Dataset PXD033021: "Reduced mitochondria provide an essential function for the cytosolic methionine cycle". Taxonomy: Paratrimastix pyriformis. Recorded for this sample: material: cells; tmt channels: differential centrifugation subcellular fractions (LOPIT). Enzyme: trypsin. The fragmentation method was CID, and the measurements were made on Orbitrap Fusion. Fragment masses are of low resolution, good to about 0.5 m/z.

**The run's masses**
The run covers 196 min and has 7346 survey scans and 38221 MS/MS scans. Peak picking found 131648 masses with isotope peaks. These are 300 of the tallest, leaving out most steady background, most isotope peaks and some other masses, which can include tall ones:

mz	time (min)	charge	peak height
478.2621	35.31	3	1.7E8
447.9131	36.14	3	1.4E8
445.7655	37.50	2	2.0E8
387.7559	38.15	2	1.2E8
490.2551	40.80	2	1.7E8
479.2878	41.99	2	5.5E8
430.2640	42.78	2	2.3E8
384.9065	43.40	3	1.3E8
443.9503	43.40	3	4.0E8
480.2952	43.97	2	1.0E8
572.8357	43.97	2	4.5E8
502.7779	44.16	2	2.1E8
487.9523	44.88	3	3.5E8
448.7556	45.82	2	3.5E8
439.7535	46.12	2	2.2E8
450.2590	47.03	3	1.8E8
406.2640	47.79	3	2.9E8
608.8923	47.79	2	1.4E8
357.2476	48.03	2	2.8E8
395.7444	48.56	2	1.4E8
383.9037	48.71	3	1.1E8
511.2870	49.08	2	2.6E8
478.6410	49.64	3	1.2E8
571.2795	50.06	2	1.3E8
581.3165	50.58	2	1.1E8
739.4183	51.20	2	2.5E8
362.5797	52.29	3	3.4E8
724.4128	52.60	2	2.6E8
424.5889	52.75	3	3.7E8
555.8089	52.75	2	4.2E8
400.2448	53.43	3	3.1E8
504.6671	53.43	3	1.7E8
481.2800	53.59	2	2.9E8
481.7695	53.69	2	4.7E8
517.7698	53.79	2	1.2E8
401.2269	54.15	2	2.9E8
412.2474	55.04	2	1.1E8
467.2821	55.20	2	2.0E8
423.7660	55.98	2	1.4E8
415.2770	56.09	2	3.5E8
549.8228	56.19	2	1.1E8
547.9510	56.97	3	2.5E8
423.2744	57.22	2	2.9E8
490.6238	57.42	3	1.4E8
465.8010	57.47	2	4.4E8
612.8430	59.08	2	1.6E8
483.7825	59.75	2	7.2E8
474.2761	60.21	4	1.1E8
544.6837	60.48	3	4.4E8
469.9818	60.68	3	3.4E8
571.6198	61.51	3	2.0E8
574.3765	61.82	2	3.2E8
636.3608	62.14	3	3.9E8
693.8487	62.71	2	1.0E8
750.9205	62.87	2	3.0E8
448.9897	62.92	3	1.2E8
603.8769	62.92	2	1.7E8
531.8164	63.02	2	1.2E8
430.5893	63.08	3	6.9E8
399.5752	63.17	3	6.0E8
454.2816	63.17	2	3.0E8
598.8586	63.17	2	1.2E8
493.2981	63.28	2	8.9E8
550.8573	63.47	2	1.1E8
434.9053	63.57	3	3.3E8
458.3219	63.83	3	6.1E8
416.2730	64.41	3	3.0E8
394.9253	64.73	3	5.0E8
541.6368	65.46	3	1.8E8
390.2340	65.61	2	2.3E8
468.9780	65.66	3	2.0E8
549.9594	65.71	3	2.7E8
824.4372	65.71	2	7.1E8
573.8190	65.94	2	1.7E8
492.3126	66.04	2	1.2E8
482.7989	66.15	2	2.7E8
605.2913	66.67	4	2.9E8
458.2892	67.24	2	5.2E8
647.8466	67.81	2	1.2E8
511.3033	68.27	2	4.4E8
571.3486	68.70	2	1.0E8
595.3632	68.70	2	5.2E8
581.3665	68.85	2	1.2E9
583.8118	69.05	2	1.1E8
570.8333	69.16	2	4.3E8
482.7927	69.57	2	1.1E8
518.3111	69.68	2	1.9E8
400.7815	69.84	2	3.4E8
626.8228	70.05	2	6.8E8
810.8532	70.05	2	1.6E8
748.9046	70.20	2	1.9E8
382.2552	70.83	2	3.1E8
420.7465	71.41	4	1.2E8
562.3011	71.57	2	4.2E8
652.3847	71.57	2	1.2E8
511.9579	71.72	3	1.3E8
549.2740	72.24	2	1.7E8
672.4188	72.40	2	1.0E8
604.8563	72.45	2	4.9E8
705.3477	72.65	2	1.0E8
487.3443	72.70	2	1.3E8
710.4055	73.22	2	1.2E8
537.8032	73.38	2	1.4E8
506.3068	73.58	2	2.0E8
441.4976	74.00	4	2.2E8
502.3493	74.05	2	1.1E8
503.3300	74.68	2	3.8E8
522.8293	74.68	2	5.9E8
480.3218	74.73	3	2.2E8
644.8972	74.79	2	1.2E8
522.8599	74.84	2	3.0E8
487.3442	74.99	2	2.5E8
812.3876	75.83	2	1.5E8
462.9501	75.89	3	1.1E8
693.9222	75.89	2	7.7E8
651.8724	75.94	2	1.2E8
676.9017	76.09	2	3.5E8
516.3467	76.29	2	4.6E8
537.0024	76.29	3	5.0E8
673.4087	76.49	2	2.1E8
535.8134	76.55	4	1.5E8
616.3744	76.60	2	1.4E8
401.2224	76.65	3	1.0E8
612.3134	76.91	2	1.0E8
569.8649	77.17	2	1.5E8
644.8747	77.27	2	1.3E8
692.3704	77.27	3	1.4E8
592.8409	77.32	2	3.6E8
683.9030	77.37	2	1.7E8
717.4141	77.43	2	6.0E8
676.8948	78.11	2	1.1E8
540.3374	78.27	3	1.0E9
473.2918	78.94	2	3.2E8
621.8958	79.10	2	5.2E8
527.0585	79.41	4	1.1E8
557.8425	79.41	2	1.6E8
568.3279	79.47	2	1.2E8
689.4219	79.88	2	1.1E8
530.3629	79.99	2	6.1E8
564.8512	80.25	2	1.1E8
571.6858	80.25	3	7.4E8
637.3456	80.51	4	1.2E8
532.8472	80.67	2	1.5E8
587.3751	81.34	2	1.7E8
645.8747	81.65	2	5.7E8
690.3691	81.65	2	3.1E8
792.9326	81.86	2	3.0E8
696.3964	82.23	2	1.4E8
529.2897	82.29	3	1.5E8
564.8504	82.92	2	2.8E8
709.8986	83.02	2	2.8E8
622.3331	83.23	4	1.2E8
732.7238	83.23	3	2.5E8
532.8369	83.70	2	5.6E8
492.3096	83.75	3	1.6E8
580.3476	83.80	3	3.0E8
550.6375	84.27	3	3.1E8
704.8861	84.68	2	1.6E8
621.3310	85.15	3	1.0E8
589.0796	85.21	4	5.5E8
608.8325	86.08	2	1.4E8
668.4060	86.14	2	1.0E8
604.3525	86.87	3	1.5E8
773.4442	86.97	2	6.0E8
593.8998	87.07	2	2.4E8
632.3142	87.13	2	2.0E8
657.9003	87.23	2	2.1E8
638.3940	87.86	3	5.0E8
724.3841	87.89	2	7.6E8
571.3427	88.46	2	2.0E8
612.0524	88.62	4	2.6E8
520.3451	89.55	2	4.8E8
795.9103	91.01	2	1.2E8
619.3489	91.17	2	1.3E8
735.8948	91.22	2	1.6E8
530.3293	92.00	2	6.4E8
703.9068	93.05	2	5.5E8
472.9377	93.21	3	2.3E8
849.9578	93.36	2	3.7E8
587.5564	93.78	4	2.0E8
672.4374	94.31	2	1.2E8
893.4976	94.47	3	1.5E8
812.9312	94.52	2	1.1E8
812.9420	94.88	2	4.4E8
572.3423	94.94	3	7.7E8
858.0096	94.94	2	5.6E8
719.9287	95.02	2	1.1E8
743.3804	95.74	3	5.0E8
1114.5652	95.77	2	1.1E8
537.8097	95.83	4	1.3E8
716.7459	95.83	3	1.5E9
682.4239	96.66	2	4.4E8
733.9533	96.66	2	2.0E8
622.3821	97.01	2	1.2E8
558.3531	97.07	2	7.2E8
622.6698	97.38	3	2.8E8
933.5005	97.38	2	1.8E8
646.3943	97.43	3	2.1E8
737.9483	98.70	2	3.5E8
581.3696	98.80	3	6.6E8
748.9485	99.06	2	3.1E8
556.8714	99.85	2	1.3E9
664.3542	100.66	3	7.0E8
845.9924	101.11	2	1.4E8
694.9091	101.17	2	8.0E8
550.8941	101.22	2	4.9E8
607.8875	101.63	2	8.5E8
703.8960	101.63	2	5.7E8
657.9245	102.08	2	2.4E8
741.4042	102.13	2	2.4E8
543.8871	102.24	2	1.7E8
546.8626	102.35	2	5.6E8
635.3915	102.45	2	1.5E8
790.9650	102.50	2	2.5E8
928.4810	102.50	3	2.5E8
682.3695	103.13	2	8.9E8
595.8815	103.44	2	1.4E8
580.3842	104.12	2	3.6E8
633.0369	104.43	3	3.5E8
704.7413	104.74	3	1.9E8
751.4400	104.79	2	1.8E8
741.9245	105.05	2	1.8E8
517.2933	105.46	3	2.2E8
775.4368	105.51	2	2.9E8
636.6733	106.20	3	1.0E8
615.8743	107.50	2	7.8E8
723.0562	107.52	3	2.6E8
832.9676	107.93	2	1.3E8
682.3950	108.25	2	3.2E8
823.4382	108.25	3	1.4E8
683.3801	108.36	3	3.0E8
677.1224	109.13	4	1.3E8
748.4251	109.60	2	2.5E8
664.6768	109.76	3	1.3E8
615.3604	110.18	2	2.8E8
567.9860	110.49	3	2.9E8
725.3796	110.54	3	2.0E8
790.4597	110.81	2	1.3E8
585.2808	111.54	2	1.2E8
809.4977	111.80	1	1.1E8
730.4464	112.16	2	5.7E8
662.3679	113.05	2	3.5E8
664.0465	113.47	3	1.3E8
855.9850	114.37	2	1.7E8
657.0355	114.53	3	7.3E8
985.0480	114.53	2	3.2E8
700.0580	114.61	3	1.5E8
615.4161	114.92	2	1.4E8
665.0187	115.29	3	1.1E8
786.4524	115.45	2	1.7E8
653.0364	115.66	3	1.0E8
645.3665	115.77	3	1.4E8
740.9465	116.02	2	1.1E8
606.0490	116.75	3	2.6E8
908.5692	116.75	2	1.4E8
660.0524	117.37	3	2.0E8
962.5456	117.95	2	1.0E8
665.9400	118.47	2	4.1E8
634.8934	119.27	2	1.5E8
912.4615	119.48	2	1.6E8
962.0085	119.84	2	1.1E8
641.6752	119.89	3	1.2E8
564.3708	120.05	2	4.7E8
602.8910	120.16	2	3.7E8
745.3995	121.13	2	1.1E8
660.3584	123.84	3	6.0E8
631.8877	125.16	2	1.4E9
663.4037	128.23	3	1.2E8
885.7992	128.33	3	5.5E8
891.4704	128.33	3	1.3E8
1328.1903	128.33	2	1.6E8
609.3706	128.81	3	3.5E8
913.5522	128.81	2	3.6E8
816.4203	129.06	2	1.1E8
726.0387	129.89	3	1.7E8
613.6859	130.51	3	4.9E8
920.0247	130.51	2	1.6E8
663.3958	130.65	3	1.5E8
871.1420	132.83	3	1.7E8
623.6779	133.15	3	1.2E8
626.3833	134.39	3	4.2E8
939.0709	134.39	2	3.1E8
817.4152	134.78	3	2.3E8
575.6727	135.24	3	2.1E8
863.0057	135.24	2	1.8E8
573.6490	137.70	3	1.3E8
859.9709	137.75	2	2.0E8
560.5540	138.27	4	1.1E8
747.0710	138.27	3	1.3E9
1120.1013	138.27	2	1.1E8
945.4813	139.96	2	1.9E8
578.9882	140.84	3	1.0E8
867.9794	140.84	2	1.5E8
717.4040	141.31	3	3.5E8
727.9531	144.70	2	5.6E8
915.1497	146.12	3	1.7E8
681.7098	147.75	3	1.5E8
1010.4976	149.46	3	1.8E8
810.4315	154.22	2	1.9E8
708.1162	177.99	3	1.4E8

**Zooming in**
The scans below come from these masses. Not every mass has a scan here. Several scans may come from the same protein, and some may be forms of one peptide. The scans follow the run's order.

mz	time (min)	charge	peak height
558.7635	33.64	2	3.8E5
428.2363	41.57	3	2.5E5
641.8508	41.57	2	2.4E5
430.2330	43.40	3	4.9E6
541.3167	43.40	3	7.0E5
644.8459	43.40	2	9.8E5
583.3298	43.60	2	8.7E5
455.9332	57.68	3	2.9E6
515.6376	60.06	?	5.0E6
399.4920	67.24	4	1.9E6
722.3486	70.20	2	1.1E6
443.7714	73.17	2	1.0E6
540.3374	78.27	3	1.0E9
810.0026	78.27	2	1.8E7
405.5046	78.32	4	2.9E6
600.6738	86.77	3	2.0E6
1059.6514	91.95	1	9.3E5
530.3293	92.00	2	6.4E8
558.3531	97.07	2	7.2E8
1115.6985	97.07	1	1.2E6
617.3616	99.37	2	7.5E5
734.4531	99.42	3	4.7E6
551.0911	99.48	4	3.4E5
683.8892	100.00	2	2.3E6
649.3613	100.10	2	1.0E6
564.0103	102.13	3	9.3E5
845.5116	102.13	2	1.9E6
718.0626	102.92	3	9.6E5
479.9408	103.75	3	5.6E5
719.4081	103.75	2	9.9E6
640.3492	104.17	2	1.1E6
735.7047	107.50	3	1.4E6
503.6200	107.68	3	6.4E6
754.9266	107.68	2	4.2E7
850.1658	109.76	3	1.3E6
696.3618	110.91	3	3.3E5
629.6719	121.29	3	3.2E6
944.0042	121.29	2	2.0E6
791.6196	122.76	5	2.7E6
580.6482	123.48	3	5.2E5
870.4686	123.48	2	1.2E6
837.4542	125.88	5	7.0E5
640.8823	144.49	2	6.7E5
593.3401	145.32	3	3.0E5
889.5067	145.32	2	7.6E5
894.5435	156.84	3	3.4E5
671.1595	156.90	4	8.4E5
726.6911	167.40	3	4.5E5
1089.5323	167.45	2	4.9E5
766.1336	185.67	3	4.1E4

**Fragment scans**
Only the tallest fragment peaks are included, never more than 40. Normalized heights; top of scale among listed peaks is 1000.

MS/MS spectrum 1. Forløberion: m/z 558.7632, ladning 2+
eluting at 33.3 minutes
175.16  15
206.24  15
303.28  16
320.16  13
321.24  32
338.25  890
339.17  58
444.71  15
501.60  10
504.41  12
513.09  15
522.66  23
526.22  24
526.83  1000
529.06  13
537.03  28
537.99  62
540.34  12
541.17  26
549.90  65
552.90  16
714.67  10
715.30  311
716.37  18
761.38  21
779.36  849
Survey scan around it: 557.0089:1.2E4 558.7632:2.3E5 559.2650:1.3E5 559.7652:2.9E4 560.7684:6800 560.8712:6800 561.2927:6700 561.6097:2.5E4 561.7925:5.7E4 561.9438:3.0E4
Proposed peptide: (+229.16)-EGM(+15.99)TDYR
Conf.: 0.85
Not ruled out: none of these (0.15)
Peak identities:
175.16,y1
321.24,y2-NH3
338.25,y2
549.90,parent-H2O++
761.38,b5-H2O
779.36,b5

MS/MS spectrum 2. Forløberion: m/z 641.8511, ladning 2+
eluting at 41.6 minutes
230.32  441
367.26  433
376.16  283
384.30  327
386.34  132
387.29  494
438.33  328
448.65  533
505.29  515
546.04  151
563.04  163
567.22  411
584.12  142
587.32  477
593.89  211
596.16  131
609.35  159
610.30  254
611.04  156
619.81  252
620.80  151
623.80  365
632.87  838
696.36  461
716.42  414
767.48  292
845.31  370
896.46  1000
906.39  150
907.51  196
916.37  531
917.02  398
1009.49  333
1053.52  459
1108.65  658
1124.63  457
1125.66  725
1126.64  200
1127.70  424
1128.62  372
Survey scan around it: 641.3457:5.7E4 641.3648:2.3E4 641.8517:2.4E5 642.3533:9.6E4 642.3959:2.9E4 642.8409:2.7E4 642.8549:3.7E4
Proposed peptide: (+229.16)-HAEEAELVR
Conf.: 0.99
Peak identities:
367.26,b1
384.30,b5++
387.29,y3
438.33,b2
505.29,b7++
567.22,b3
587.32,y5
632.87,parent-H2O++
696.36,b4
716.42,y6
767.48,b5
845.31,y7
896.46,b6
916.37,y8
1009.49,b7
1108.65,b8

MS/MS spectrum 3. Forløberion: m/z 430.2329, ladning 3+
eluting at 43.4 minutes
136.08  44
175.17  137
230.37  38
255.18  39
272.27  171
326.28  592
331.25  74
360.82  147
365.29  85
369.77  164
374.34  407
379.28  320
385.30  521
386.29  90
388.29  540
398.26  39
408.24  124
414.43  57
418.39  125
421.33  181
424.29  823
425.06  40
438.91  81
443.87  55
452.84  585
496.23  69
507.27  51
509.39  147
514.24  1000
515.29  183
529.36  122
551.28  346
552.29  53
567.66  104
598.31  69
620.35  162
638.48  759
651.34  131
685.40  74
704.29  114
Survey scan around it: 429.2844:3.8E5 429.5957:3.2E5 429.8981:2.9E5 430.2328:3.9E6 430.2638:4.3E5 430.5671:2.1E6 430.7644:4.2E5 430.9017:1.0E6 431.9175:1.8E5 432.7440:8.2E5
Proposed peptide: (+229.16)-SAYSHELPR
Conf.: 0.99
Peak identities:
136.08,Imm-Y
175.17,y1
255.18,y2-NH3
272.27,y2
326.28,y5++
360.82,y6-H2O++
369.77,y6++
379.28,b5-H2O++
385.30,y3
386.29,y3 isotope
388.29,b2 or b5++
424.29,parent-H2O+++
443.87,b6-H2O++
452.84,b6++
496.23,y4-H2O
509.39,b7++
514.24,y4
515.29,y4 isotope
551.28,b3
552.29,b3 isotope
620.35,b4-H2O
638.48,b4
651.34,y5

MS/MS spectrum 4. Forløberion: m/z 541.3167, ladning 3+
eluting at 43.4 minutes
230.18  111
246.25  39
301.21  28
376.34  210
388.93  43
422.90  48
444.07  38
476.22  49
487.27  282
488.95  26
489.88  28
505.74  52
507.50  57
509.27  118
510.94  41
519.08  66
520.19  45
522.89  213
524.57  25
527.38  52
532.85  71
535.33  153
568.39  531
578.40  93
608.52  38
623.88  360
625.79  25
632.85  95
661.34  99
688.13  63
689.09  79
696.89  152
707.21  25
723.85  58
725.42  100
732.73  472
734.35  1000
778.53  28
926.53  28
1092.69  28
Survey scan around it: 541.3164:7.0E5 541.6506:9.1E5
Proposed peptide: (+229.16)-AADK(+229.16)AESDK(+229.16)
Conf.: 0.99
Peak identities:
246.25,y2++
301.21,b1
376.34,y1
422.90,b4++
487.27,b3
522.89,b6++
535.33,parent-H2O+++
568.39,y6++
578.40,y3
623.88,b8++
625.79,y7++
661.34,y8++
778.53,y5

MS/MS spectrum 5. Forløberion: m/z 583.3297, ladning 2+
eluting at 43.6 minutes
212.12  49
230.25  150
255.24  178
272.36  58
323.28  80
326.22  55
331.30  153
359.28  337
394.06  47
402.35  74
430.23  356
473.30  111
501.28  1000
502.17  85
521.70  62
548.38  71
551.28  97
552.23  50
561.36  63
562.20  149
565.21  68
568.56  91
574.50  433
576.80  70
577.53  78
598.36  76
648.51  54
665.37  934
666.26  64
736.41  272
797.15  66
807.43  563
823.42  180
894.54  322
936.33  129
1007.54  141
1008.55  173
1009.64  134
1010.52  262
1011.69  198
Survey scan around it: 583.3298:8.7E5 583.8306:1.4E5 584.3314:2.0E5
Proposed peptide: (+229.16)-EAAPPQAPR
Conf.: 0.99
Peak identities:
272.36,y2
326.22,y3-NH3
331.30,a1
359.28,b1
402.35,a2
430.23,b2
473.30,a3
501.28,b3
502.17,b3 isotope
551.28,y5-NH3
574.50,parent-H2O++
598.36,b4
665.37,y6
666.26,y6 isotope
736.41,y7
807.43,y8
823.42,b6
894.54,b7

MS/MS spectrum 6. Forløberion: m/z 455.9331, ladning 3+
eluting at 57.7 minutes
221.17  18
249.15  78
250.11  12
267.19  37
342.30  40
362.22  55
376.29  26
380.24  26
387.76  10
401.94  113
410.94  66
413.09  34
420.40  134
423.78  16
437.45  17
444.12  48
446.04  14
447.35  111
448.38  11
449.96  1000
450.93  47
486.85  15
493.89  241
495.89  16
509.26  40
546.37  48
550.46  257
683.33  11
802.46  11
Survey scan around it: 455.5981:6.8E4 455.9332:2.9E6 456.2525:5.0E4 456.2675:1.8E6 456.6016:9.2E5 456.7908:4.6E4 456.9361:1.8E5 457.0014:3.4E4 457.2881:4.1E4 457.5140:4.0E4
Proposed peptide: EHIFGVHVAK(+229.16)
Conf.: 0.99
Peak identities:
249.15,b2-H2O
267.19,b2
362.22,b3-H2O
376.29,y1
380.24,b3
401.94,b7-H2O++
410.94,b7++
413.09,y9+++
420.40,y6++
447.35,y2
448.38,y2 isotope
449.96,parent-H2O+++
493.89,y7++
509.26,b4-H2O
546.37,y3
550.46,y8++

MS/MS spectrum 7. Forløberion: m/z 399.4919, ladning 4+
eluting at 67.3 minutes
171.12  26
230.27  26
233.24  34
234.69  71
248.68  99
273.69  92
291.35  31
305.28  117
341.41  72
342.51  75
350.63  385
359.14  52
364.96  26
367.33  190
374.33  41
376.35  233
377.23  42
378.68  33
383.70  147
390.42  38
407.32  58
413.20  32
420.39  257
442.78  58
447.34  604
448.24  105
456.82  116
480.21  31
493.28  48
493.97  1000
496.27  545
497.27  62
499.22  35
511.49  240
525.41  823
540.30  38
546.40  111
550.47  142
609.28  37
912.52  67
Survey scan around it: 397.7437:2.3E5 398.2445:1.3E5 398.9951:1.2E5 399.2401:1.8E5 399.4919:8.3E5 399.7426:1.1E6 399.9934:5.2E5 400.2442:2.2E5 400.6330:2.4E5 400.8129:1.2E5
Against scan 6, the neutral mass is about 229.16 Da heavier. The peaks in common include that scan's y1, y2, y3, y6++, y7++ and y8++. Shifted by that mass, divided by the ion's charge: that scan's b2 to 496.27, b3 to 609.28, b7++ to 525.41.
Proposed peptide: (+229.16)-EHIFGVHVAK(+229.16)
Conf.: 0.99
Peak identities:
248.68,b2++
273.69,y3++
305.28,b3++
350.63,b7+++
359.14,b1
367.33,y8+++
376.35,y1
377.23,y1 isotope
378.68,b4++
383.70,b8+++
420.39,y6++
447.34,y2
448.24,y2 isotope
456.82,b6++
493.97,y7++
496.27,b2
497.27,b2 isotope
525.41,b7++
546.40,y3
550.47,y8++
609.28,b3
912.52,b6

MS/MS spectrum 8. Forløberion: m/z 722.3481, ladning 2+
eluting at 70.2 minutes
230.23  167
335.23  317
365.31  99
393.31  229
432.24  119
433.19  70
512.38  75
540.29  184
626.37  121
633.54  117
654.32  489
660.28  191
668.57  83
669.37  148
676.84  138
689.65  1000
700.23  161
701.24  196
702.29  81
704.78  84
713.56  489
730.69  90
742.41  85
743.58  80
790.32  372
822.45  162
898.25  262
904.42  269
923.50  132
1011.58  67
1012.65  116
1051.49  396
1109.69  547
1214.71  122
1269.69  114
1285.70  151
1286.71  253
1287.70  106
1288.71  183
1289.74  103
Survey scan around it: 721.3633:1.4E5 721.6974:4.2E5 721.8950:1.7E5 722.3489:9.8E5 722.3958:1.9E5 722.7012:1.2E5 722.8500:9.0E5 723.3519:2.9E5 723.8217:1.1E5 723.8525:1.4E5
Proposed peptide: (+229.16)-YFNPATGEC(+57.02)R
Conf.: 0.99
Peak identities:
335.23,y2
365.31,a1
393.31,b1
512.38,a2
540.29,b2
626.37,a3
654.32,b3
713.56,parent-H2O++
790.32,y7
822.45,b5
904.42,y8
923.50,b6
1051.49,y9
1109.69,b8
1269.69,b9

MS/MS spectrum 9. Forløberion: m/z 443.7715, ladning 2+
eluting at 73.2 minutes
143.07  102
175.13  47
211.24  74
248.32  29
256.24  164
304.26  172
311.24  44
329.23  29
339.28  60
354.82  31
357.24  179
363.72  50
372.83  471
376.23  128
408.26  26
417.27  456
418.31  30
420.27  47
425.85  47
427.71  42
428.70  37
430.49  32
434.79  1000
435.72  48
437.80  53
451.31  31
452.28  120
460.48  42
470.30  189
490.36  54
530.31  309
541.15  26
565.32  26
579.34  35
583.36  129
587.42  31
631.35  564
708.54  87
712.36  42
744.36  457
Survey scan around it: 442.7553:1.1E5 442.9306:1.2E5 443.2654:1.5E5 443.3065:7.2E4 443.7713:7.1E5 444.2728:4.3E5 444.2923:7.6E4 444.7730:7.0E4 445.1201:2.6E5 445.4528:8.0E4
Proposed peptide: AALTLLER
Conf.: 0.99
Peak identities:
143.07,b2
175.13,y1
256.24,b3
304.26,y2
329.23,a4
339.28,b4-H2O
357.24,b4
372.83,y6++
408.26,y7++
417.27,y3
418.31,y3 isotope
434.79,parent-H2O++
452.28,b5-H2O
470.30,b5
530.31,y4
565.32,b6-H2O
583.36,b6
631.35,y5
712.36,b7
744.36,y6

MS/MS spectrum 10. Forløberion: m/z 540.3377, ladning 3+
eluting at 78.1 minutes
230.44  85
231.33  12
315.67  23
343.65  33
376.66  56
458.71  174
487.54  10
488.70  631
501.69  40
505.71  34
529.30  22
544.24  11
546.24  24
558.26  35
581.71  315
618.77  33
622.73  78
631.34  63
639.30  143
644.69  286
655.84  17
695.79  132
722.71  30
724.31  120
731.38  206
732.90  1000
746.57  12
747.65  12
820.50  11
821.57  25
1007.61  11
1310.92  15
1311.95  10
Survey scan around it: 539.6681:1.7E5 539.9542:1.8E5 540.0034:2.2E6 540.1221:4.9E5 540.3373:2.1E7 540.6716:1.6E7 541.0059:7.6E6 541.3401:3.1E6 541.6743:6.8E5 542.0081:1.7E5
Proposed peptide: (+229.16)-IDADK(+229.16)LEK(+229.16)
Conf.: 0.99
Peak identities:
315.67,a1
343.65,b1
376.66,y1
458.71,b2
488.70,y4++
505.71,y2
546.24,y5++
558.26,b6++
581.71,y6++
618.77,y3
622.73,b7++
639.30,y7++
644.69,b4

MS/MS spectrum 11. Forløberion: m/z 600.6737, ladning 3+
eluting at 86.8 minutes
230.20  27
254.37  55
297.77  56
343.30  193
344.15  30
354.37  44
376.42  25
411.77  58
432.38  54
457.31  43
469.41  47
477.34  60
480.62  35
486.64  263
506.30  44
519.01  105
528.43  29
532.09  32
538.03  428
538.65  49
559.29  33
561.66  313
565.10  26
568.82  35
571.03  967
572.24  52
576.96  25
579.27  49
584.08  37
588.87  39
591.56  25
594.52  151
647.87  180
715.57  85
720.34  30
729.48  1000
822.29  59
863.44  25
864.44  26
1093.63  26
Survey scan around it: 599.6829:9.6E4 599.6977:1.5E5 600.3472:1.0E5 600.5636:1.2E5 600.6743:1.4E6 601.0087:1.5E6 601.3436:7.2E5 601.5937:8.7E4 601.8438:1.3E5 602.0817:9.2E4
Proposed peptide: (+229.16)-NLHLDDK(+229.16)YPGVA
Conf.: 0.99
Peak identities:
297.77,b3++
343.30,y4
354.37,b4++
411.77,b5++
457.31,b2
469.41,b6++
486.64,y11+++ or b8+++
506.30,y5
519.01,b9+++
538.03,b10+++
571.03,b11+++
594.52,b3
647.87,b7++
863.44,y6
1093.63,y8

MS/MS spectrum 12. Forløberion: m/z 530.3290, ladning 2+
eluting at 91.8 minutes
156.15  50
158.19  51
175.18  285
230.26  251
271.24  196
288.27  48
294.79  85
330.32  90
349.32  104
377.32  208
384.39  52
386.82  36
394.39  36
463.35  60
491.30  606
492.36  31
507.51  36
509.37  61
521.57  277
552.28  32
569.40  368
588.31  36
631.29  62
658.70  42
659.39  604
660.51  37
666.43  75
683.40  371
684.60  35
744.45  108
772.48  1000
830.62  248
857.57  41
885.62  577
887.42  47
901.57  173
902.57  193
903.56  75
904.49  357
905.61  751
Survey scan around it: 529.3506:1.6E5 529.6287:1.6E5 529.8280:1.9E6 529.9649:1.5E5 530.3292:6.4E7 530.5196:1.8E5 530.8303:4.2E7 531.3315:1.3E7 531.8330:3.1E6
Proposed peptide: (+229.16)-FNPAILR
Conf.: 0.95
Peak identities:
158.19,y1-NH3
175.18,y1
271.24,y2-NH3
288.27,y2
349.32,a1
377.32,b1
384.39,y3-NH3
463.35,a2
491.30,b2
492.36,b2 isotope
521.57,parent-H2O++
552.28,y5-NH3
569.40,y5
588.31,b3
659.39,b4
660.51,b4 isotope
666.43,y6-NH3
683.40,y6
744.45,a5
772.48,b5
857.57,a6
885.62,b6

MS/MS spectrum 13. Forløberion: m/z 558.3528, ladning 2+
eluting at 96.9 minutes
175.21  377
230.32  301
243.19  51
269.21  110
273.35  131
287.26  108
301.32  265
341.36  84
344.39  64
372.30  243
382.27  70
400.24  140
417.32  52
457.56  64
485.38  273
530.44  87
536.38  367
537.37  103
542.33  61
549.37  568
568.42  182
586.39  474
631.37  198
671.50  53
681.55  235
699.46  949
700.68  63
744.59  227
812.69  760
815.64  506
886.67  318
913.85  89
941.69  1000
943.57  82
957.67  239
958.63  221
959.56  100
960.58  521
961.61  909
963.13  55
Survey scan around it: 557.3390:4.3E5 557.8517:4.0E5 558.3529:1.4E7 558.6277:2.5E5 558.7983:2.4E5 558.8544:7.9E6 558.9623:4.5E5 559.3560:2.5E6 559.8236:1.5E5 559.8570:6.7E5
Relative to scan 9, this peptide measures about 229.16 Da heavier. The peaks in common include that scan's y1, y3, y4, y5 and y6. Moved by the same mass: scan 9's b2 to 372.30, b3 to 485.38, b4 to 586.39, b5 to 699.46, b6 to 812.69.
Proposed peptide: (+229.16)-AALTLLER
Conf.: 0.99
Peak identities:
175.21,y1
273.35,a1
287.26,y2-NH3
301.32,b1
344.39,a2
372.30,b2
400.24,y3-NH3
417.32,y3
457.56,a3
485.38,b3
530.44,y4
549.37,parent-H2O++
568.42,b4-H2O
586.39,b4
631.37,y5
671.50,a5
681.55,b5-H2O
699.46,b5
744.59,y6
812.69,b6
815.64,y7
941.69,b7

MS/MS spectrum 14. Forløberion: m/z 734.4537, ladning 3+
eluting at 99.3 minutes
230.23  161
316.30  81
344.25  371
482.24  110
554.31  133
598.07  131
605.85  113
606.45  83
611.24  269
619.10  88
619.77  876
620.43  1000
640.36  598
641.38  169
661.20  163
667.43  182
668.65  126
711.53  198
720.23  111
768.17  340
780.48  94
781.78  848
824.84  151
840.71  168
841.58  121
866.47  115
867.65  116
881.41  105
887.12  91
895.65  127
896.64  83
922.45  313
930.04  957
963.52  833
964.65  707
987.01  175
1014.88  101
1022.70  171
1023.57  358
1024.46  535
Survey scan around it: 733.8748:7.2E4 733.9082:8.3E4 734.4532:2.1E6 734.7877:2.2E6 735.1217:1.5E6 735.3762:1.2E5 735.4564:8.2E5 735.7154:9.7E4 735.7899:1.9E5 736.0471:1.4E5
Proposed peptide: (+229.16)-NPIIITK(+229.16)PPEPIAPSR
Conf.: 0.99
Peak identities:
316.30,a1
344.25,b1
482.24,y9++
554.31,b3
640.36,y6
641.38,y6 isotope
661.20,y10++
667.43,b4
711.53,y11++
768.17,y12++
780.48,b5
781.78,b10++
824.84,y13++
866.47,y8
881.41,b6 or y14++
922.45,b13++
930.04,y15++
963.52,y9

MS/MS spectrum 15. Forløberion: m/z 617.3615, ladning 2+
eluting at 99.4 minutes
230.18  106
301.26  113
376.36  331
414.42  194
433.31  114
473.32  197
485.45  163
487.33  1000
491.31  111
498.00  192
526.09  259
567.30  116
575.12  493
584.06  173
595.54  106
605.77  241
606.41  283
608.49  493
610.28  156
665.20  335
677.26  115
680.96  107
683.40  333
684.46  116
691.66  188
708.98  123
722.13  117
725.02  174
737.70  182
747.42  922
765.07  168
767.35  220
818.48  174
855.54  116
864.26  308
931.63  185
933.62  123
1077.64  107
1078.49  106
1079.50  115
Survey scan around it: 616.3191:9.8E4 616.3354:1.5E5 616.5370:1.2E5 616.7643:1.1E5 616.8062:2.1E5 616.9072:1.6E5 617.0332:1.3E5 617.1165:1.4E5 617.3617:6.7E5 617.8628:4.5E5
Proposed peptide: (+229.16)-ALAFDALQR
Conf.: 0.99
Peak identities:
301.26,b1
414.42,b2
485.45,b3
487.33,y4
608.49,parent-H2O++
747.42,b5
818.48,b6
931.63,b7
933.62,y8

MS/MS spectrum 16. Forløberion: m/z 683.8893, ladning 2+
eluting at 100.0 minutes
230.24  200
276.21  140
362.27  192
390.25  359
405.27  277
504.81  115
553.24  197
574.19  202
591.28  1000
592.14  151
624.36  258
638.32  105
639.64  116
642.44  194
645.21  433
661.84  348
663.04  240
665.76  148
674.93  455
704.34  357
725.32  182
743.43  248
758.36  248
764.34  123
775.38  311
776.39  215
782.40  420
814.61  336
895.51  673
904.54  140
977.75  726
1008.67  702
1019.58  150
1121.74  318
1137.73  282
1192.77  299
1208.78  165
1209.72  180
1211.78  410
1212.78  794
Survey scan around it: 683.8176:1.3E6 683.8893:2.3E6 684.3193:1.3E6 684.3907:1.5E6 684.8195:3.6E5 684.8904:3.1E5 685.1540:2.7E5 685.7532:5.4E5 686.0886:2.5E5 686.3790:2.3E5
Proposed peptide: (+229.16)-C(+57.02)YATGLLLAR
Conf.: 0.99
Peak identities:
362.27,a1
390.25,b1
553.24,b2
624.36,b3
642.44,y6
674.93,parent-H2O++
725.32,b4
743.43,y7
764.34,b5-H2O
782.40,b5
814.61,y8
895.51,b6
977.75,y9
1008.67,b7
1121.74,b8
1192.77,b9

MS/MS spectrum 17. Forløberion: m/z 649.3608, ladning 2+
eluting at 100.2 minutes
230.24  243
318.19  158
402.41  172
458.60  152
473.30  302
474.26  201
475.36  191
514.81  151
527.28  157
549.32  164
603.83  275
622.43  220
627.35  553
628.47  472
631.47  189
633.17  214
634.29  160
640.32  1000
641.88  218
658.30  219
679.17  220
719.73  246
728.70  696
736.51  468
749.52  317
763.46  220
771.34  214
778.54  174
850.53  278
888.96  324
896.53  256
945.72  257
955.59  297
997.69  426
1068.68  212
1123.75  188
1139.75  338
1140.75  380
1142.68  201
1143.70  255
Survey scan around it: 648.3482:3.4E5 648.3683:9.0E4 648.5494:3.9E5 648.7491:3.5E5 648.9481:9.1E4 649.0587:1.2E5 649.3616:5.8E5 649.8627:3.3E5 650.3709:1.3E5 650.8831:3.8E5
Proposed peptide: (+229.16)-ATFTLSLC(+57.02)R
Conf.: 0.90
Peak identities:
318.19,y2-NH3
402.41,b2
549.32,b3
622.43,a4
631.47,y5-NH3
640.32,parent-H2O++
749.52,y6
763.46,b5
850.53,b6
896.53,y7
945.72,b7-H2O
997.69,y8
1123.75,b8

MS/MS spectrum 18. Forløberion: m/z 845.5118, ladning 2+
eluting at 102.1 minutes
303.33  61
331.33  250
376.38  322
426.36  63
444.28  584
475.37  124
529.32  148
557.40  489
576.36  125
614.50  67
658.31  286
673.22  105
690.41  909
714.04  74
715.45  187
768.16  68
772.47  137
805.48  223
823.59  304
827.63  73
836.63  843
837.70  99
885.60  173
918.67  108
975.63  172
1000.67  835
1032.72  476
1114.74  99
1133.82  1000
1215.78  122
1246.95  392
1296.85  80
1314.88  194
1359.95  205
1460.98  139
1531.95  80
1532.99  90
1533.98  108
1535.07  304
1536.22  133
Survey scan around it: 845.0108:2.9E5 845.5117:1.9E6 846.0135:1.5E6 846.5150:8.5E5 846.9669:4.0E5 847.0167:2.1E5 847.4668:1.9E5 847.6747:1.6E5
Proposed peptide: (+229.16)-TLITGGLDNTVK(+229.16)
Conf.: 0.99
Peak identities:
303.33,a1
331.33,b1
376.38,y1
426.36,b2-H2O
444.28,b2
475.37,y2
529.32,a3
557.40,b3
576.36,y3
658.31,b4
690.41,y4
715.45,b5
772.47,b6
805.48,y5
836.63,parent-H2O++
885.60,b7
918.67,y6
975.63,y7
1000.67,b8
1032.72,y8
1114.74,b9
1133.82,y9
1215.78,b10
1246.95,y10
1296.85,b11-H2O
1314.88,b11
1359.95,y11

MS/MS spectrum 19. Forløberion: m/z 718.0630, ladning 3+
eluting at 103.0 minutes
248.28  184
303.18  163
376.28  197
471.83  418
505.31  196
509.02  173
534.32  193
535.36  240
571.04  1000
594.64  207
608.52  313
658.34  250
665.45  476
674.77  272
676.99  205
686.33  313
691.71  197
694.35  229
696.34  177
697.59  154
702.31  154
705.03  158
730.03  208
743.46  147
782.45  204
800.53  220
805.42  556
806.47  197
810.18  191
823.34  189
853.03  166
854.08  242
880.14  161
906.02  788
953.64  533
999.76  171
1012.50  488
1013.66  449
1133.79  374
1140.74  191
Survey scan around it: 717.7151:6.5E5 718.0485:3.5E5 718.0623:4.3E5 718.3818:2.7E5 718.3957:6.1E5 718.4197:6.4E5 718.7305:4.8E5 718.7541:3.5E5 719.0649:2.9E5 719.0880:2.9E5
Proposed peptide: (+229.16)-SVITLGPDPTHFGNQAIR
Conf.: 0.90
Peak identities:
471.83,y8++
571.04,y10++
658.34,y6
665.45,b11-H2O++
674.77,b11++
676.99,y12++
696.34,y13-H2O++
743.46,b5
782.45,b6-H2O
800.53,b6
805.42,y7
806.47,y7 isotope
1012.50,b8
1140.74,y10

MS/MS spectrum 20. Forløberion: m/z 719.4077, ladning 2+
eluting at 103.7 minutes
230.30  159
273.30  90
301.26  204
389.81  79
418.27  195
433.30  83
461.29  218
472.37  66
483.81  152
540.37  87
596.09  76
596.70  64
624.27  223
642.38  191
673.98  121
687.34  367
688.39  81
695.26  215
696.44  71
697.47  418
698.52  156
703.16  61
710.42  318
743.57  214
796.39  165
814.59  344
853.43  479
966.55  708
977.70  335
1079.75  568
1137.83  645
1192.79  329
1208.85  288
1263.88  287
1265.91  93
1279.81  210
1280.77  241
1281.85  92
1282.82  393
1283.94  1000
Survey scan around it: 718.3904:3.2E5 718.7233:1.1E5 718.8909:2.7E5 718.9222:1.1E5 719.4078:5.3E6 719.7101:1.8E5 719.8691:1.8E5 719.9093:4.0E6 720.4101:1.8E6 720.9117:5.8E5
Relative to scan 16, this peptide measures about 71.04 Da heavier. Recurring here: that scan's y6, y7, y8 and y9. Shifted by that mass: scan 16's b1 to 461.29 (b2 here), b2 to 624.27 (b3 here), b3 to 695.26 (b4 here), b4 to 796.39 (b5 here), b5 to 853.43 (b6 here).
Proposed peptide: (+229.16)-AC(+57.02)YATGLLLAR
Conf.: 0.99
Peak identities:
273.30,a1
301.26,b1
433.30,a2
461.29,b2
472.37,y4
624.27,b3
642.38,y6
695.26,b4
696.44,b4 isotope
710.42,parent-H2O++
743.57,y7
796.39,b5
814.59,y8
853.43,b6
966.55,b7
977.70,y9
1079.75,b8
1137.83,y10
1192.79,b9
1263.88,b10

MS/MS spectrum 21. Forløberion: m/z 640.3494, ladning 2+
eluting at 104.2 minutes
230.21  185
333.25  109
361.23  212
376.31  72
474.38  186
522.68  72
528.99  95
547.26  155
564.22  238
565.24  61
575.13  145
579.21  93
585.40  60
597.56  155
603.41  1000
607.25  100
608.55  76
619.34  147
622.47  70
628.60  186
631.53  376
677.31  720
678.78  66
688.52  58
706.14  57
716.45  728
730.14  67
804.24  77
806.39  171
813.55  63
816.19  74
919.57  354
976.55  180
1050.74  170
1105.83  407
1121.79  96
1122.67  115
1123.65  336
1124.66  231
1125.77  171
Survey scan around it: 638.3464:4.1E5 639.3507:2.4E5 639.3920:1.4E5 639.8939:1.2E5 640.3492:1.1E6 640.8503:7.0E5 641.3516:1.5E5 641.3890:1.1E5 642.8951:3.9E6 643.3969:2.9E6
Proposed peptide: (+229.16)-MLELPYER
Conf.: 0.99
Peak identities:
333.25,a1
361.23,b1
474.38,b2
547.26,y4-NH3
564.22,y4
565.24,y4 isotope
575.13,a3
585.40,b3-H2O
603.41,b3
631.53,parent-H2O++
677.31,y5
688.52,a4
716.45,b4
806.39,y6
813.55,b5
919.57,y7
976.55,b6
1105.83,b7

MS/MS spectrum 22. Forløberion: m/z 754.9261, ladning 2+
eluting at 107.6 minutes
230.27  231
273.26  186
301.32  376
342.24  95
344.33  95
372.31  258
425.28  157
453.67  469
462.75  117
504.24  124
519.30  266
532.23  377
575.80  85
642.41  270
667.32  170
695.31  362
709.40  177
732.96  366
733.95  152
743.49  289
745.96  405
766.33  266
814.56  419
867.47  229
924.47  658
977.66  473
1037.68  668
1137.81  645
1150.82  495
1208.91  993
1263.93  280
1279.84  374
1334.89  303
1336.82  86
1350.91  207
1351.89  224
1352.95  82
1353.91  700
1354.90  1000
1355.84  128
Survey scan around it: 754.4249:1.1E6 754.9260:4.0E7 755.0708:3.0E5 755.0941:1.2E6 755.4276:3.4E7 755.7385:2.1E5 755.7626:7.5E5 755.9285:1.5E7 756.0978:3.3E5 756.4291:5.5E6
Against scan 20, the neutral mass is about 71.04 Da heavier. The peaks in common include scan 20's b1, y6, y7, y8, y9 and y10. Moved by the same mass: that scan's b2 to 532.23 (b3 here), b3 to 695.31 (b4 here), b4 to 766.33 (b5 here), b5 to 867.47 (b6 here), b6 to 924.47 (b7 here).
Proposed peptide: (+229.16)-AAC(+57.02)YATGLLLAR
Conf.: 0.99
Peak identities:
273.26,a1
301.32,b1
342.24,y3-NH3
344.33,a2
372.31,b2
504.24,a3
532.23,b3
642.41,y6
667.32,a4
695.31,b4
743.49,y7
745.96,parent-H2O++
766.33,b5
814.56,y8
867.47,b6
924.47,b7
977.66,y9
1037.68,b8
1137.81,y10
1150.82,b9
1208.91,y11
1263.93,b10
1334.89,b11

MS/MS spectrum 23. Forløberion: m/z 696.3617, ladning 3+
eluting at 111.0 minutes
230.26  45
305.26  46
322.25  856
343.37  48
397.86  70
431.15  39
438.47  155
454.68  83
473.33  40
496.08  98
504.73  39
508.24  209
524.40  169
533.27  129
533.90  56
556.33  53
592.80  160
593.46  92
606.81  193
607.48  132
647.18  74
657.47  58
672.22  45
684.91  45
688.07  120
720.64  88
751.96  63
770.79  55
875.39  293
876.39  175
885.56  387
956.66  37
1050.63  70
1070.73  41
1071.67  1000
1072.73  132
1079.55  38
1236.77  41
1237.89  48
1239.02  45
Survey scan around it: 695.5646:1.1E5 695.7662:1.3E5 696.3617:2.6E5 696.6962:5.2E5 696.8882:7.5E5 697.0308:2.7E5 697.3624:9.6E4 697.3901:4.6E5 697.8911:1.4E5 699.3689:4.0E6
Proposed peptide: (+229.16)-HAGWLLTGFPMSEGQAR
Conf.: 0.99
Peak identities:
397.86,b5++
431.15,y4
438.47,y8++
454.68,b6++
504.73,b7++
524.40,b8-H2O++
533.27,b8++
606.81,b9++
720.64,b11++
875.39,y8
876.39,y8 isotope
1079.55,y10

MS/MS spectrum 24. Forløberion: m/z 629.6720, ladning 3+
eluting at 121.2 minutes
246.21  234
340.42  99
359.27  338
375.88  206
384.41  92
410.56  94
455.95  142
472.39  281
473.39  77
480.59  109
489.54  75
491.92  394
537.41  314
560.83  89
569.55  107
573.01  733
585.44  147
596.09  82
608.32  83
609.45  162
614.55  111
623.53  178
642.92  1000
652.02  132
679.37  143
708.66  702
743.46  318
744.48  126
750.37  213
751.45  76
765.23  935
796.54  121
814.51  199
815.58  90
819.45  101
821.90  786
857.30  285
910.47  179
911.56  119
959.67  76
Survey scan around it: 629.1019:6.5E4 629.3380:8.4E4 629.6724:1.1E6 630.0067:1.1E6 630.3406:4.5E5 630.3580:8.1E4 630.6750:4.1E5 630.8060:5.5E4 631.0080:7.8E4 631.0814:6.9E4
Against scan 22, this peptide measures about 378.16 Da heavier. The peaks in common include scan 22's y7 and y8. Shifted by that mass: that scan's b1 to 679.37 (b4 here), b2 to 750.37 (b5 here), b3 to 910.47 (b6 here).
Proposed peptide: (+229.16)-TNYAAC(+57.02)YATGLLLAR
Conf.: 0.99
Peak identities:
246.21,y2
359.27,y3
375.88,b5++
472.39,y4
473.39,y4 isotope
489.54,y9++
537.41,b7++
569.55,y10++
573.01,b8++
585.44,y5
608.32,b3
614.55,b9-H2O++
623.53,b9++
642.92,b10-H2O++
652.02,b10++
679.37,b4
708.66,b11++
743.46,y7
744.48,y7 isotope
750.37,b5
751.45,b5 isotope
765.23,b12++
796.54,y8-H2O
814.51,y8
815.58,y8 isotope
821.90,b13++
857.30,b14++
910.47,b6
911.56,b6 isotope
959.67,y9-H2O

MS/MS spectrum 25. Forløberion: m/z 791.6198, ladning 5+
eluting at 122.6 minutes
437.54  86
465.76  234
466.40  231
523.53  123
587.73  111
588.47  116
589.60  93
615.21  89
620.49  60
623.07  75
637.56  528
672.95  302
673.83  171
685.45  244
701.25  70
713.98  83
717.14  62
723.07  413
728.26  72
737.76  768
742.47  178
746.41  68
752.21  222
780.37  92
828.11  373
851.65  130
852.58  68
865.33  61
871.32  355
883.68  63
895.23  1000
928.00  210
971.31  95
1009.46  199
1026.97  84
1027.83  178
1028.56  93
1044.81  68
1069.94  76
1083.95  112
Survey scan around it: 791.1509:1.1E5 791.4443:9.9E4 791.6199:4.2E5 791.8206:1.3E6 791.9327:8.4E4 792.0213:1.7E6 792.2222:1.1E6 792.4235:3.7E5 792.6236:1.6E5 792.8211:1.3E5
Proposed peptide: NLHLDDK(+229.16)YPGVANVTGEISEVEAVEDGPRPFK(+229.16)
Conf.: 0.90
Peak identities:
437.54,y5++
465.76,y6++
523.53,y2 or y7++
587.73,y8++
615.21,b8++
620.49,y3
637.56,y9++
672.95,y10++
723.07,b18+++
737.76,y11++
828.11,b21+++
851.65,y13++
883.68,b14++
895.23,y14++
1026.97,b17++
1028.56,y7-NH3
1044.81,y17++
1083.95,b18++

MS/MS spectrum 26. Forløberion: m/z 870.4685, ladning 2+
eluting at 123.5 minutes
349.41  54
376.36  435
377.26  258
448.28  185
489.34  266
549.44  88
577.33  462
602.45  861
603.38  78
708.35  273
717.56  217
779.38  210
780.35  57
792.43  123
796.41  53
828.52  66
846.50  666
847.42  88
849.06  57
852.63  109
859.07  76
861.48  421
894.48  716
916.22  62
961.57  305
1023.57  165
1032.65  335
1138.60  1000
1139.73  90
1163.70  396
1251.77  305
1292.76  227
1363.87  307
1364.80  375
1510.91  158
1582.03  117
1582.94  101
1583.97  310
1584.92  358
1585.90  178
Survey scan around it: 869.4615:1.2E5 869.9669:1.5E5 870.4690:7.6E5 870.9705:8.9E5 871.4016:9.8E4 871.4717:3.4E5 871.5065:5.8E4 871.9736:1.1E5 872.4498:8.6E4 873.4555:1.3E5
Proposed peptide: (+229.16)-FAEMADEDLLK(+229.16)
Conf.: 0.99
Peak identities:
349.41,a1
376.36,y1
377.26,b1
448.28,b2
489.34,y2
549.44,a3
577.33,b3
602.45,y3
603.38,y3 isotope
708.35,b4
717.56,y4
779.38,b5
780.35,b5 isotope
828.52,y5-H2O
846.50,y5
847.42,y5 isotope
861.48,parent-H2O++
894.48,b6
961.57,y6
1023.57,b7
1032.65,y7
1138.60,b8
1139.73,b8 isotope
1163.70,y8
1251.77,b9
1292.76,y9
1363.87,y10
1364.80,b10

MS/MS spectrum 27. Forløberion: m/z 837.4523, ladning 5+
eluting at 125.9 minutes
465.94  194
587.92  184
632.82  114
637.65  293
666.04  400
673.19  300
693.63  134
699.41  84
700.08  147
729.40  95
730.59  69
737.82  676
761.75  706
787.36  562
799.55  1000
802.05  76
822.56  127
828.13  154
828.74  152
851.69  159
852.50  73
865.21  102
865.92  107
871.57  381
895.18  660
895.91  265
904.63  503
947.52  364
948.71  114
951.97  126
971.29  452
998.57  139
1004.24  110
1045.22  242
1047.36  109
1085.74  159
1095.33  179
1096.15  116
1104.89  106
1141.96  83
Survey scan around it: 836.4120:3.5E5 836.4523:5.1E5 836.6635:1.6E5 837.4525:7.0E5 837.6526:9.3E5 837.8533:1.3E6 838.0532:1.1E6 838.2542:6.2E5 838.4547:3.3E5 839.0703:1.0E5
Compared with scan 25, the neutral mass is about 229.16 Da heavier. Recurring here: that scan's y6++, y8++, y9++, y13++ and y14++. Shifted by that mass, divided by the ion's charge: scan 25's b8++ to 729.40, b17++ to 1141.96, b18+++ to 799.55.
Proposed peptide: (+229.16)-NLHLDDK(+229.16)YPGVANVTGEISEVEAVEDGPRPFK(+229.16)
Conf.: 0.90
Peak identities:
465.94,y6++
587.92,y8++
637.65,y9++
729.40,b8++
761.75,b17+++
799.55,b18+++
822.56,b5
851.69,y13++
895.18,y14++
947.52,b22+++
971.29,b23+++
1095.33,y18++
1141.96,b17++

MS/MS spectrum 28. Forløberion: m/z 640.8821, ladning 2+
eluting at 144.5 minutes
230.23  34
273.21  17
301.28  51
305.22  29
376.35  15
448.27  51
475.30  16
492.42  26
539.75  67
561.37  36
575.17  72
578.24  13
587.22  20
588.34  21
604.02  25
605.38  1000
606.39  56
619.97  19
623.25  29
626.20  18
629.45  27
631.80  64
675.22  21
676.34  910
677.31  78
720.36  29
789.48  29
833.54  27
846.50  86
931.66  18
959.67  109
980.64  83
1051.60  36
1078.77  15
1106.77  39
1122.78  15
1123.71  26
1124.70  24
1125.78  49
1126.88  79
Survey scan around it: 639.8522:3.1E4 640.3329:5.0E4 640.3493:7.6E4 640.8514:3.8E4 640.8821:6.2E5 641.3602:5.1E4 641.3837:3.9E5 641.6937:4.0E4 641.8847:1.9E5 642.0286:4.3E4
Proposed peptide: (+229.16)-AFLDIGLFR
Conf.: 0.99
Peak identities:
273.21,a1
301.28,b1
305.22,y2-NH3
448.27,b2
475.30,y4-NH3
492.42,y4
561.37,b3
588.34,y5-NH3
605.38,y5
606.39,y5 isotope
631.80,parent-H2O++
676.34,b4
677.31,b4 isotope
720.36,y6
789.48,b5
833.54,y7
846.50,b6
959.67,b7
980.64,y8
1106.77,b8

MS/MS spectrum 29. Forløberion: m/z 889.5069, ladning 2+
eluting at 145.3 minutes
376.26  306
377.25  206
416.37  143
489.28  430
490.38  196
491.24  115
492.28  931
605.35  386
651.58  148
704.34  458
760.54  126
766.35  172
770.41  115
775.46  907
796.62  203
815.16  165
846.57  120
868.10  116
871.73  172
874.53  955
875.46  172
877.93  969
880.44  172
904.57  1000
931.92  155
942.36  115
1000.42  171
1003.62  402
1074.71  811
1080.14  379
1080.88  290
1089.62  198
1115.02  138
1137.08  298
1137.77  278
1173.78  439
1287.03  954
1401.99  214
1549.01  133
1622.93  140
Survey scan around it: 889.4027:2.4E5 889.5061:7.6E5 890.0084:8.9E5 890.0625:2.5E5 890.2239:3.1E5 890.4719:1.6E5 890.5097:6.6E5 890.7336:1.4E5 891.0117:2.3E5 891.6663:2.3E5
Proposed peptide: (+229.16)-FDLVAVPVYELQR
Conf.: 0.99
Peak identities:
377.25,b1
416.37,y3
492.28,b2
605.35,b3
704.34,b4
775.46,b5
846.57,a6
874.53,b6
875.46,b6 isotope
880.44,parent-H2O++
904.57,y7
1003.62,y8
1074.71,y9
1173.78,y10
1401.99,y12

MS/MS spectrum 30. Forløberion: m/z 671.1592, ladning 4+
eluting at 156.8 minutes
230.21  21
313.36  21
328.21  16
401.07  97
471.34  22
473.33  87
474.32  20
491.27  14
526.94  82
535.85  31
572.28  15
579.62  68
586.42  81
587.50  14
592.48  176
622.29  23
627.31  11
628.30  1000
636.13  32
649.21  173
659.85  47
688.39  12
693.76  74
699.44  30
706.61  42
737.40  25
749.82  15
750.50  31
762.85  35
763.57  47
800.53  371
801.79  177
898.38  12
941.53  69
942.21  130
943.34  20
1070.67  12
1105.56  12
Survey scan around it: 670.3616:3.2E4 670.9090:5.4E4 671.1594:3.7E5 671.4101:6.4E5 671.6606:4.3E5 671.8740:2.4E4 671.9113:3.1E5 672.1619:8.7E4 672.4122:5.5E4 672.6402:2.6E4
Proposed peptide: (+229.16)-SIEEPLTALLDLK(+229.16)PMVPK(+229.16)
Conf.: 0.99
Peak identities:
401.07,y5++
473.33,y2
474.32,y2 isotope
535.85,b8++
579.62,y6++
592.48,b9++
628.30,b13+++
636.13,y7++
649.21,b10++
688.39,b4
693.76,y8++
706.61,b11++
762.85,b12++
800.53,y5
941.53,b13++

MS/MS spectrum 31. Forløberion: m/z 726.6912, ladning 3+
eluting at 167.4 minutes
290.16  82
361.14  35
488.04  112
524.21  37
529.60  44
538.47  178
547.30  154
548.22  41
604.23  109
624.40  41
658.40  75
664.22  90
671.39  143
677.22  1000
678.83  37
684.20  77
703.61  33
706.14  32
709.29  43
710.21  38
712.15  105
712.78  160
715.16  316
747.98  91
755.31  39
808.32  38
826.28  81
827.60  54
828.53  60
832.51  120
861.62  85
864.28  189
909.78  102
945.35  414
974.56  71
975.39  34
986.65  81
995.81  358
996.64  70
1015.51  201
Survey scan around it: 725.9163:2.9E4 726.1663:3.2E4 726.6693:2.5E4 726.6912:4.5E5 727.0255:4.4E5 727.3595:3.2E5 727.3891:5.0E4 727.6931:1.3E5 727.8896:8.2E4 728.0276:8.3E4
Proposed peptide: (+229.16)-FGLPC(+57.02)GLTNYAAC(+57.02)YATGL
Conf.: 0.90
Peak identities:
290.16,y3
361.14,y4
488.04,b7++
524.21,y5
538.47,b8++
547.30,b3
548.22,b3 isotope
677.22,b10++
684.20,y6
712.78,b11++
747.98,b12++
755.31,y7
808.32,y8-H2O
826.28,y8
861.62,b6
909.78,b14++
945.35,b15++
974.56,b7
975.39,b7 isotope
986.65,b16-H2O++
995.81,b16++

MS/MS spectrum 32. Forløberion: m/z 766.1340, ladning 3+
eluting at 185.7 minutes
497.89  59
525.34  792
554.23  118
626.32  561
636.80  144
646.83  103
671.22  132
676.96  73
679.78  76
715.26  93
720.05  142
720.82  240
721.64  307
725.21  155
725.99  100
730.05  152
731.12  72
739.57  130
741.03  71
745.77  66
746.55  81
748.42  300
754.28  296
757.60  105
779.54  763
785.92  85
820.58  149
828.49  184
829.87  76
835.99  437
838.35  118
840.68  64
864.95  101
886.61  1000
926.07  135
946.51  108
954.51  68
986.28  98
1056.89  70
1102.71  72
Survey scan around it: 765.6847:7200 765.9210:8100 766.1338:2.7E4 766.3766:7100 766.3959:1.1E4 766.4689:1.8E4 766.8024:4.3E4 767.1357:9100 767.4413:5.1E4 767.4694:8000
Proposed peptide: (+229.16)-LSATLLPSLFSVVLTPGPVR
Conf.: 0.90
Peak identities:
525.34,y5
626.32,y6
636.80,b10++
715.26,b5
730.05,b12++
739.57,y7
779.54,b13++
820.58,y8-H2O
828.49,b6
835.99,b14++
838.35,y8
886.61,b15++
954.51,b17-H2O++

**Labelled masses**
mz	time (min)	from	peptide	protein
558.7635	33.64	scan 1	(+229.16)-EGM(+15.99)TDYR	60S ribosomal protein L5 (A0ABQ8UHN3)
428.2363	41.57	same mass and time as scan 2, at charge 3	(+229.16)-HAEEAELVR	Adenylate kinase 8 (A0ABQ8UR64)
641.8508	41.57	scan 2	(+229.16)-HAEEAELVR	Adenylate kinase 8 (A0ABQ8UR64)
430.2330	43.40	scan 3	(+229.16)-SAYSHELPR	60S ribosomal protein L5 (A0ABQ8UHN3)
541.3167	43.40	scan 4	(+229.16)-AADK(+229.16)AESDK(+229.16)	60S ribosomal protein L5 (A0ABQ8UHN3)
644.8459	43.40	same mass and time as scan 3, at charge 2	(+229.16)-SAYSHELPR	60S ribosomal protein L5 (A0ABQ8UHN3)
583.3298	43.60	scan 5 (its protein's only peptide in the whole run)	(+229.16)-EAAPPQAPR	TNF-receptor-associated factor 1 (A0ABQ8UMT6) (rests on one peptide)
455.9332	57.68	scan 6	EHIFGVHVAK(+229.16)	60S ribosomal protein L5 (A0ABQ8UHN3)
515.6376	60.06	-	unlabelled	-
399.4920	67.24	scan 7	(+229.16)-EHIFGVHVAK(+229.16)	60S ribosomal protein L5 (A0ABQ8UHN3)
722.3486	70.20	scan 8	(+229.16)-YFNPATGEC(+57.02)R	Adenylate kinase 8 (A0ABQ8UR64)
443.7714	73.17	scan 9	AALTLLER	60S ribosomal protein L5 (A0ABQ8UHN3)
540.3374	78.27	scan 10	(+229.16)-IDADK(+229.16)LEK(+229.16)	60S ribosomal protein L5 (A0ABQ8UHN3)
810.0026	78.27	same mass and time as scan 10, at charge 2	(+229.16)-IDADK(+229.16)LEK(+229.16)	60S ribosomal protein L5 (A0ABQ8UHN3)
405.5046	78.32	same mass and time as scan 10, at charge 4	(+229.16)-IDADK(+229.16)LEK(+229.16)	60S ribosomal protein L5 (A0ABQ8UHN3)
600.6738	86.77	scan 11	(+229.16)-NLHLDDK(+229.16)YPGVA	60S ribosomal protein L5 (A0ABQ8UHN3)
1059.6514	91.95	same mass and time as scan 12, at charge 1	(+229.16)-FNPAILR	60S ribosomal protein L5 (A0ABQ8UHN3)
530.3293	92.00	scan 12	(+229.16)-FNPAILR	60S ribosomal protein L5 (A0ABQ8UHN3)
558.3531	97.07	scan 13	(+229.16)-AALTLLER	60S ribosomal protein L5 (A0ABQ8UHN3)
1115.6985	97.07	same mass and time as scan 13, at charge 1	(+229.16)-AALTLLER	60S ribosomal protein L5 (A0ABQ8UHN3)
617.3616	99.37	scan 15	(+229.16)-ALAFDALQR	DUF2428 domain-containing protein (A0ABQ8UUE0)
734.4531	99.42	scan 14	(+229.16)-NPIIITK(+229.16)PPEPIAPSR	Transcription factor unc-37 (A0ABQ8U5E3)
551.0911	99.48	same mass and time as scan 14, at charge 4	(+229.16)-NPIIITK(+229.16)PPEPIAPSR	Transcription factor unc-37 (A0ABQ8U5E3)
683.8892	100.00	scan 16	(+229.16)-C(+57.02)YATGLLLAR	60S ribosomal protein L5 (A0ABQ8UHN3)
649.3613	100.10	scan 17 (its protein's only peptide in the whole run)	(+229.16)-ATFTLSLC(+57.02)R	Uncharacterized protein (A0ABQ8URW7) (rests on one peptide)
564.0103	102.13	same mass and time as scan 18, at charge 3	(+229.16)-TLITGGLDNTVK(+229.16)	Transcription factor unc-37 (A0ABQ8U5E3)
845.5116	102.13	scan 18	(+229.16)-TLITGGLDNTVK(+229.16)	Transcription factor unc-37 (A0ABQ8U5E3)
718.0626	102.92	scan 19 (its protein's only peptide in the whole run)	(+229.16)-SVITLGPDPTHFGNQAIR	THO complex subunit 2 (A0ABQ8US96) (rests on one peptide)
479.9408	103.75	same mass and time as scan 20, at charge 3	(+229.16)-AC(+57.02)YATGLLLAR	60S ribosomal protein L5 (A0ABQ8UHN3)
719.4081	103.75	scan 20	(+229.16)-AC(+57.02)YATGLLLAR	60S ribosomal protein L5 (A0ABQ8UHN3)
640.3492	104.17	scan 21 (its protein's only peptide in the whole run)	(+229.16)-MLELPYER	Glycosyl transferase family 8 protein (A0ABQ8UEV5) (rests on one peptide)
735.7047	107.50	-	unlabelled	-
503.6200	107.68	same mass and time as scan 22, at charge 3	(+229.16)-AAC(+57.02)YATGLLLAR	60S ribosomal protein L5 (A0ABQ8UHN3)
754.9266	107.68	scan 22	(+229.16)-AAC(+57.02)YATGLLLAR	60S ribosomal protein L5 (A0ABQ8UHN3)
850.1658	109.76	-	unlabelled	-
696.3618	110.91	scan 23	(+229.16)-HAGWLLTGFPMSEGQAR	Adenylate kinase 8 (A0ABQ8UR64)
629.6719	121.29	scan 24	(+229.16)-TNYAAC(+57.02)YATGLLLAR	60S ribosomal protein L5 (A0ABQ8UHN3)
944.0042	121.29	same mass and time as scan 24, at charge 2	(+229.16)-TNYAAC(+57.02)YATGLLLAR	60S ribosomal protein L5 (A0ABQ8UHN3)
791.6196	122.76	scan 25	NLHLDDK(+229.16)YPGVANVTGEISEVEAVEDGPRPFK(+229.16)	60S ribosomal protein L5 (A0ABQ8UHN3)
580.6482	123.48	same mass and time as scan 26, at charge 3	(+229.16)-FAEMADEDLLK(+229.16)	ADP-ribosylation factor 4 (A0ABQ8V0A8)
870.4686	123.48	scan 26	(+229.16)-FAEMADEDLLK(+229.16)	ADP-ribosylation factor 4 (A0ABQ8V0A8)
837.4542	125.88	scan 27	(+229.16)-NLHLDDK(+229.16)YPGVANVTGEISEVEAVEDGPRPFK(+229.16)	60S ribosomal protein L5 (A0ABQ8UHN3)
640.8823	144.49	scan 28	(+229.16)-AFLDIGLFR	60S ribosomal protein L5 (A0ABQ8UHN3)
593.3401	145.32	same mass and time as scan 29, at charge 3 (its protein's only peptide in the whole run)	(+229.16)-FDLVAVPVYELQR	Serine/Threonine kinase domain protein (A0ABQ8UHK3) (rests on one peptide)
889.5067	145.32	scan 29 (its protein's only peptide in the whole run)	(+229.16)-FDLVAVPVYELQR	Serine/Threonine kinase domain protein (A0ABQ8UHK3) (rests on one peptide)
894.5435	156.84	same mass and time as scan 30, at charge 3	(+229.16)-SIEEPLTALLDLK(+229.16)PMVPK(+229.16)	ADP-ribosylation factor 4 (A0ABQ8V0A8)
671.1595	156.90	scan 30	(+229.16)-SIEEPLTALLDLK(+229.16)PMVPK(+229.16)	ADP-ribosylation factor 4 (A0ABQ8V0A8)
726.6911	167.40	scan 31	(+229.16)-FGLPC(+57.02)GLTNYAAC(+57.02)YATGL	60S ribosomal protein L5 (A0ABQ8UHN3)
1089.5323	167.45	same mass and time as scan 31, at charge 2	(+229.16)-FGLPC(+57.02)GLTNYAAC(+57.02)YATGL	60S ribosomal protein L5 (A0ABQ8UHN3)
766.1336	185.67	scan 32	(+229.16)-LSATLLPSLFSVVLTPGPVR	PKD/REJ-like domain-containing protein (A0ABQ8U5X0)

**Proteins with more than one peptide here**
- Scans 1, 3, 4, 6, 7, 9, 10, 11, 12, 13, 16, 20, 22, 24, 25, 27, 28 and 31: 15 peptides of 60S ribosomal protein L5 (PAPYR_5505, A0ABQ8UHN3). These scans cover residues 185-191, 237-267, 272-312, 354-370, 376-384, 395-402 and 445-452 of its 472 residues.
- Scans 2, 8 and 23: 3 peptides of Adenylate kinase 8 (PAPYR_3193, A0ABQ8UR64). These scans cover residues 335-351, 368-376 and 382-391 of its 486 residues.
- Scans 14 and 18: 2 peptides of Transcription factor unc-37 (PAPYR_10714, A0ABQ8U5E3). These scans cover residues 88-103 and 382-393 of its 546 residues.
- Scans 26 and 30: 2 peptides of ADP-ribosylation factor 4 (PAPYR_323, A0ABQ8V0A8). These scans cover residues 272-289 and 309-319 of its 396 residues.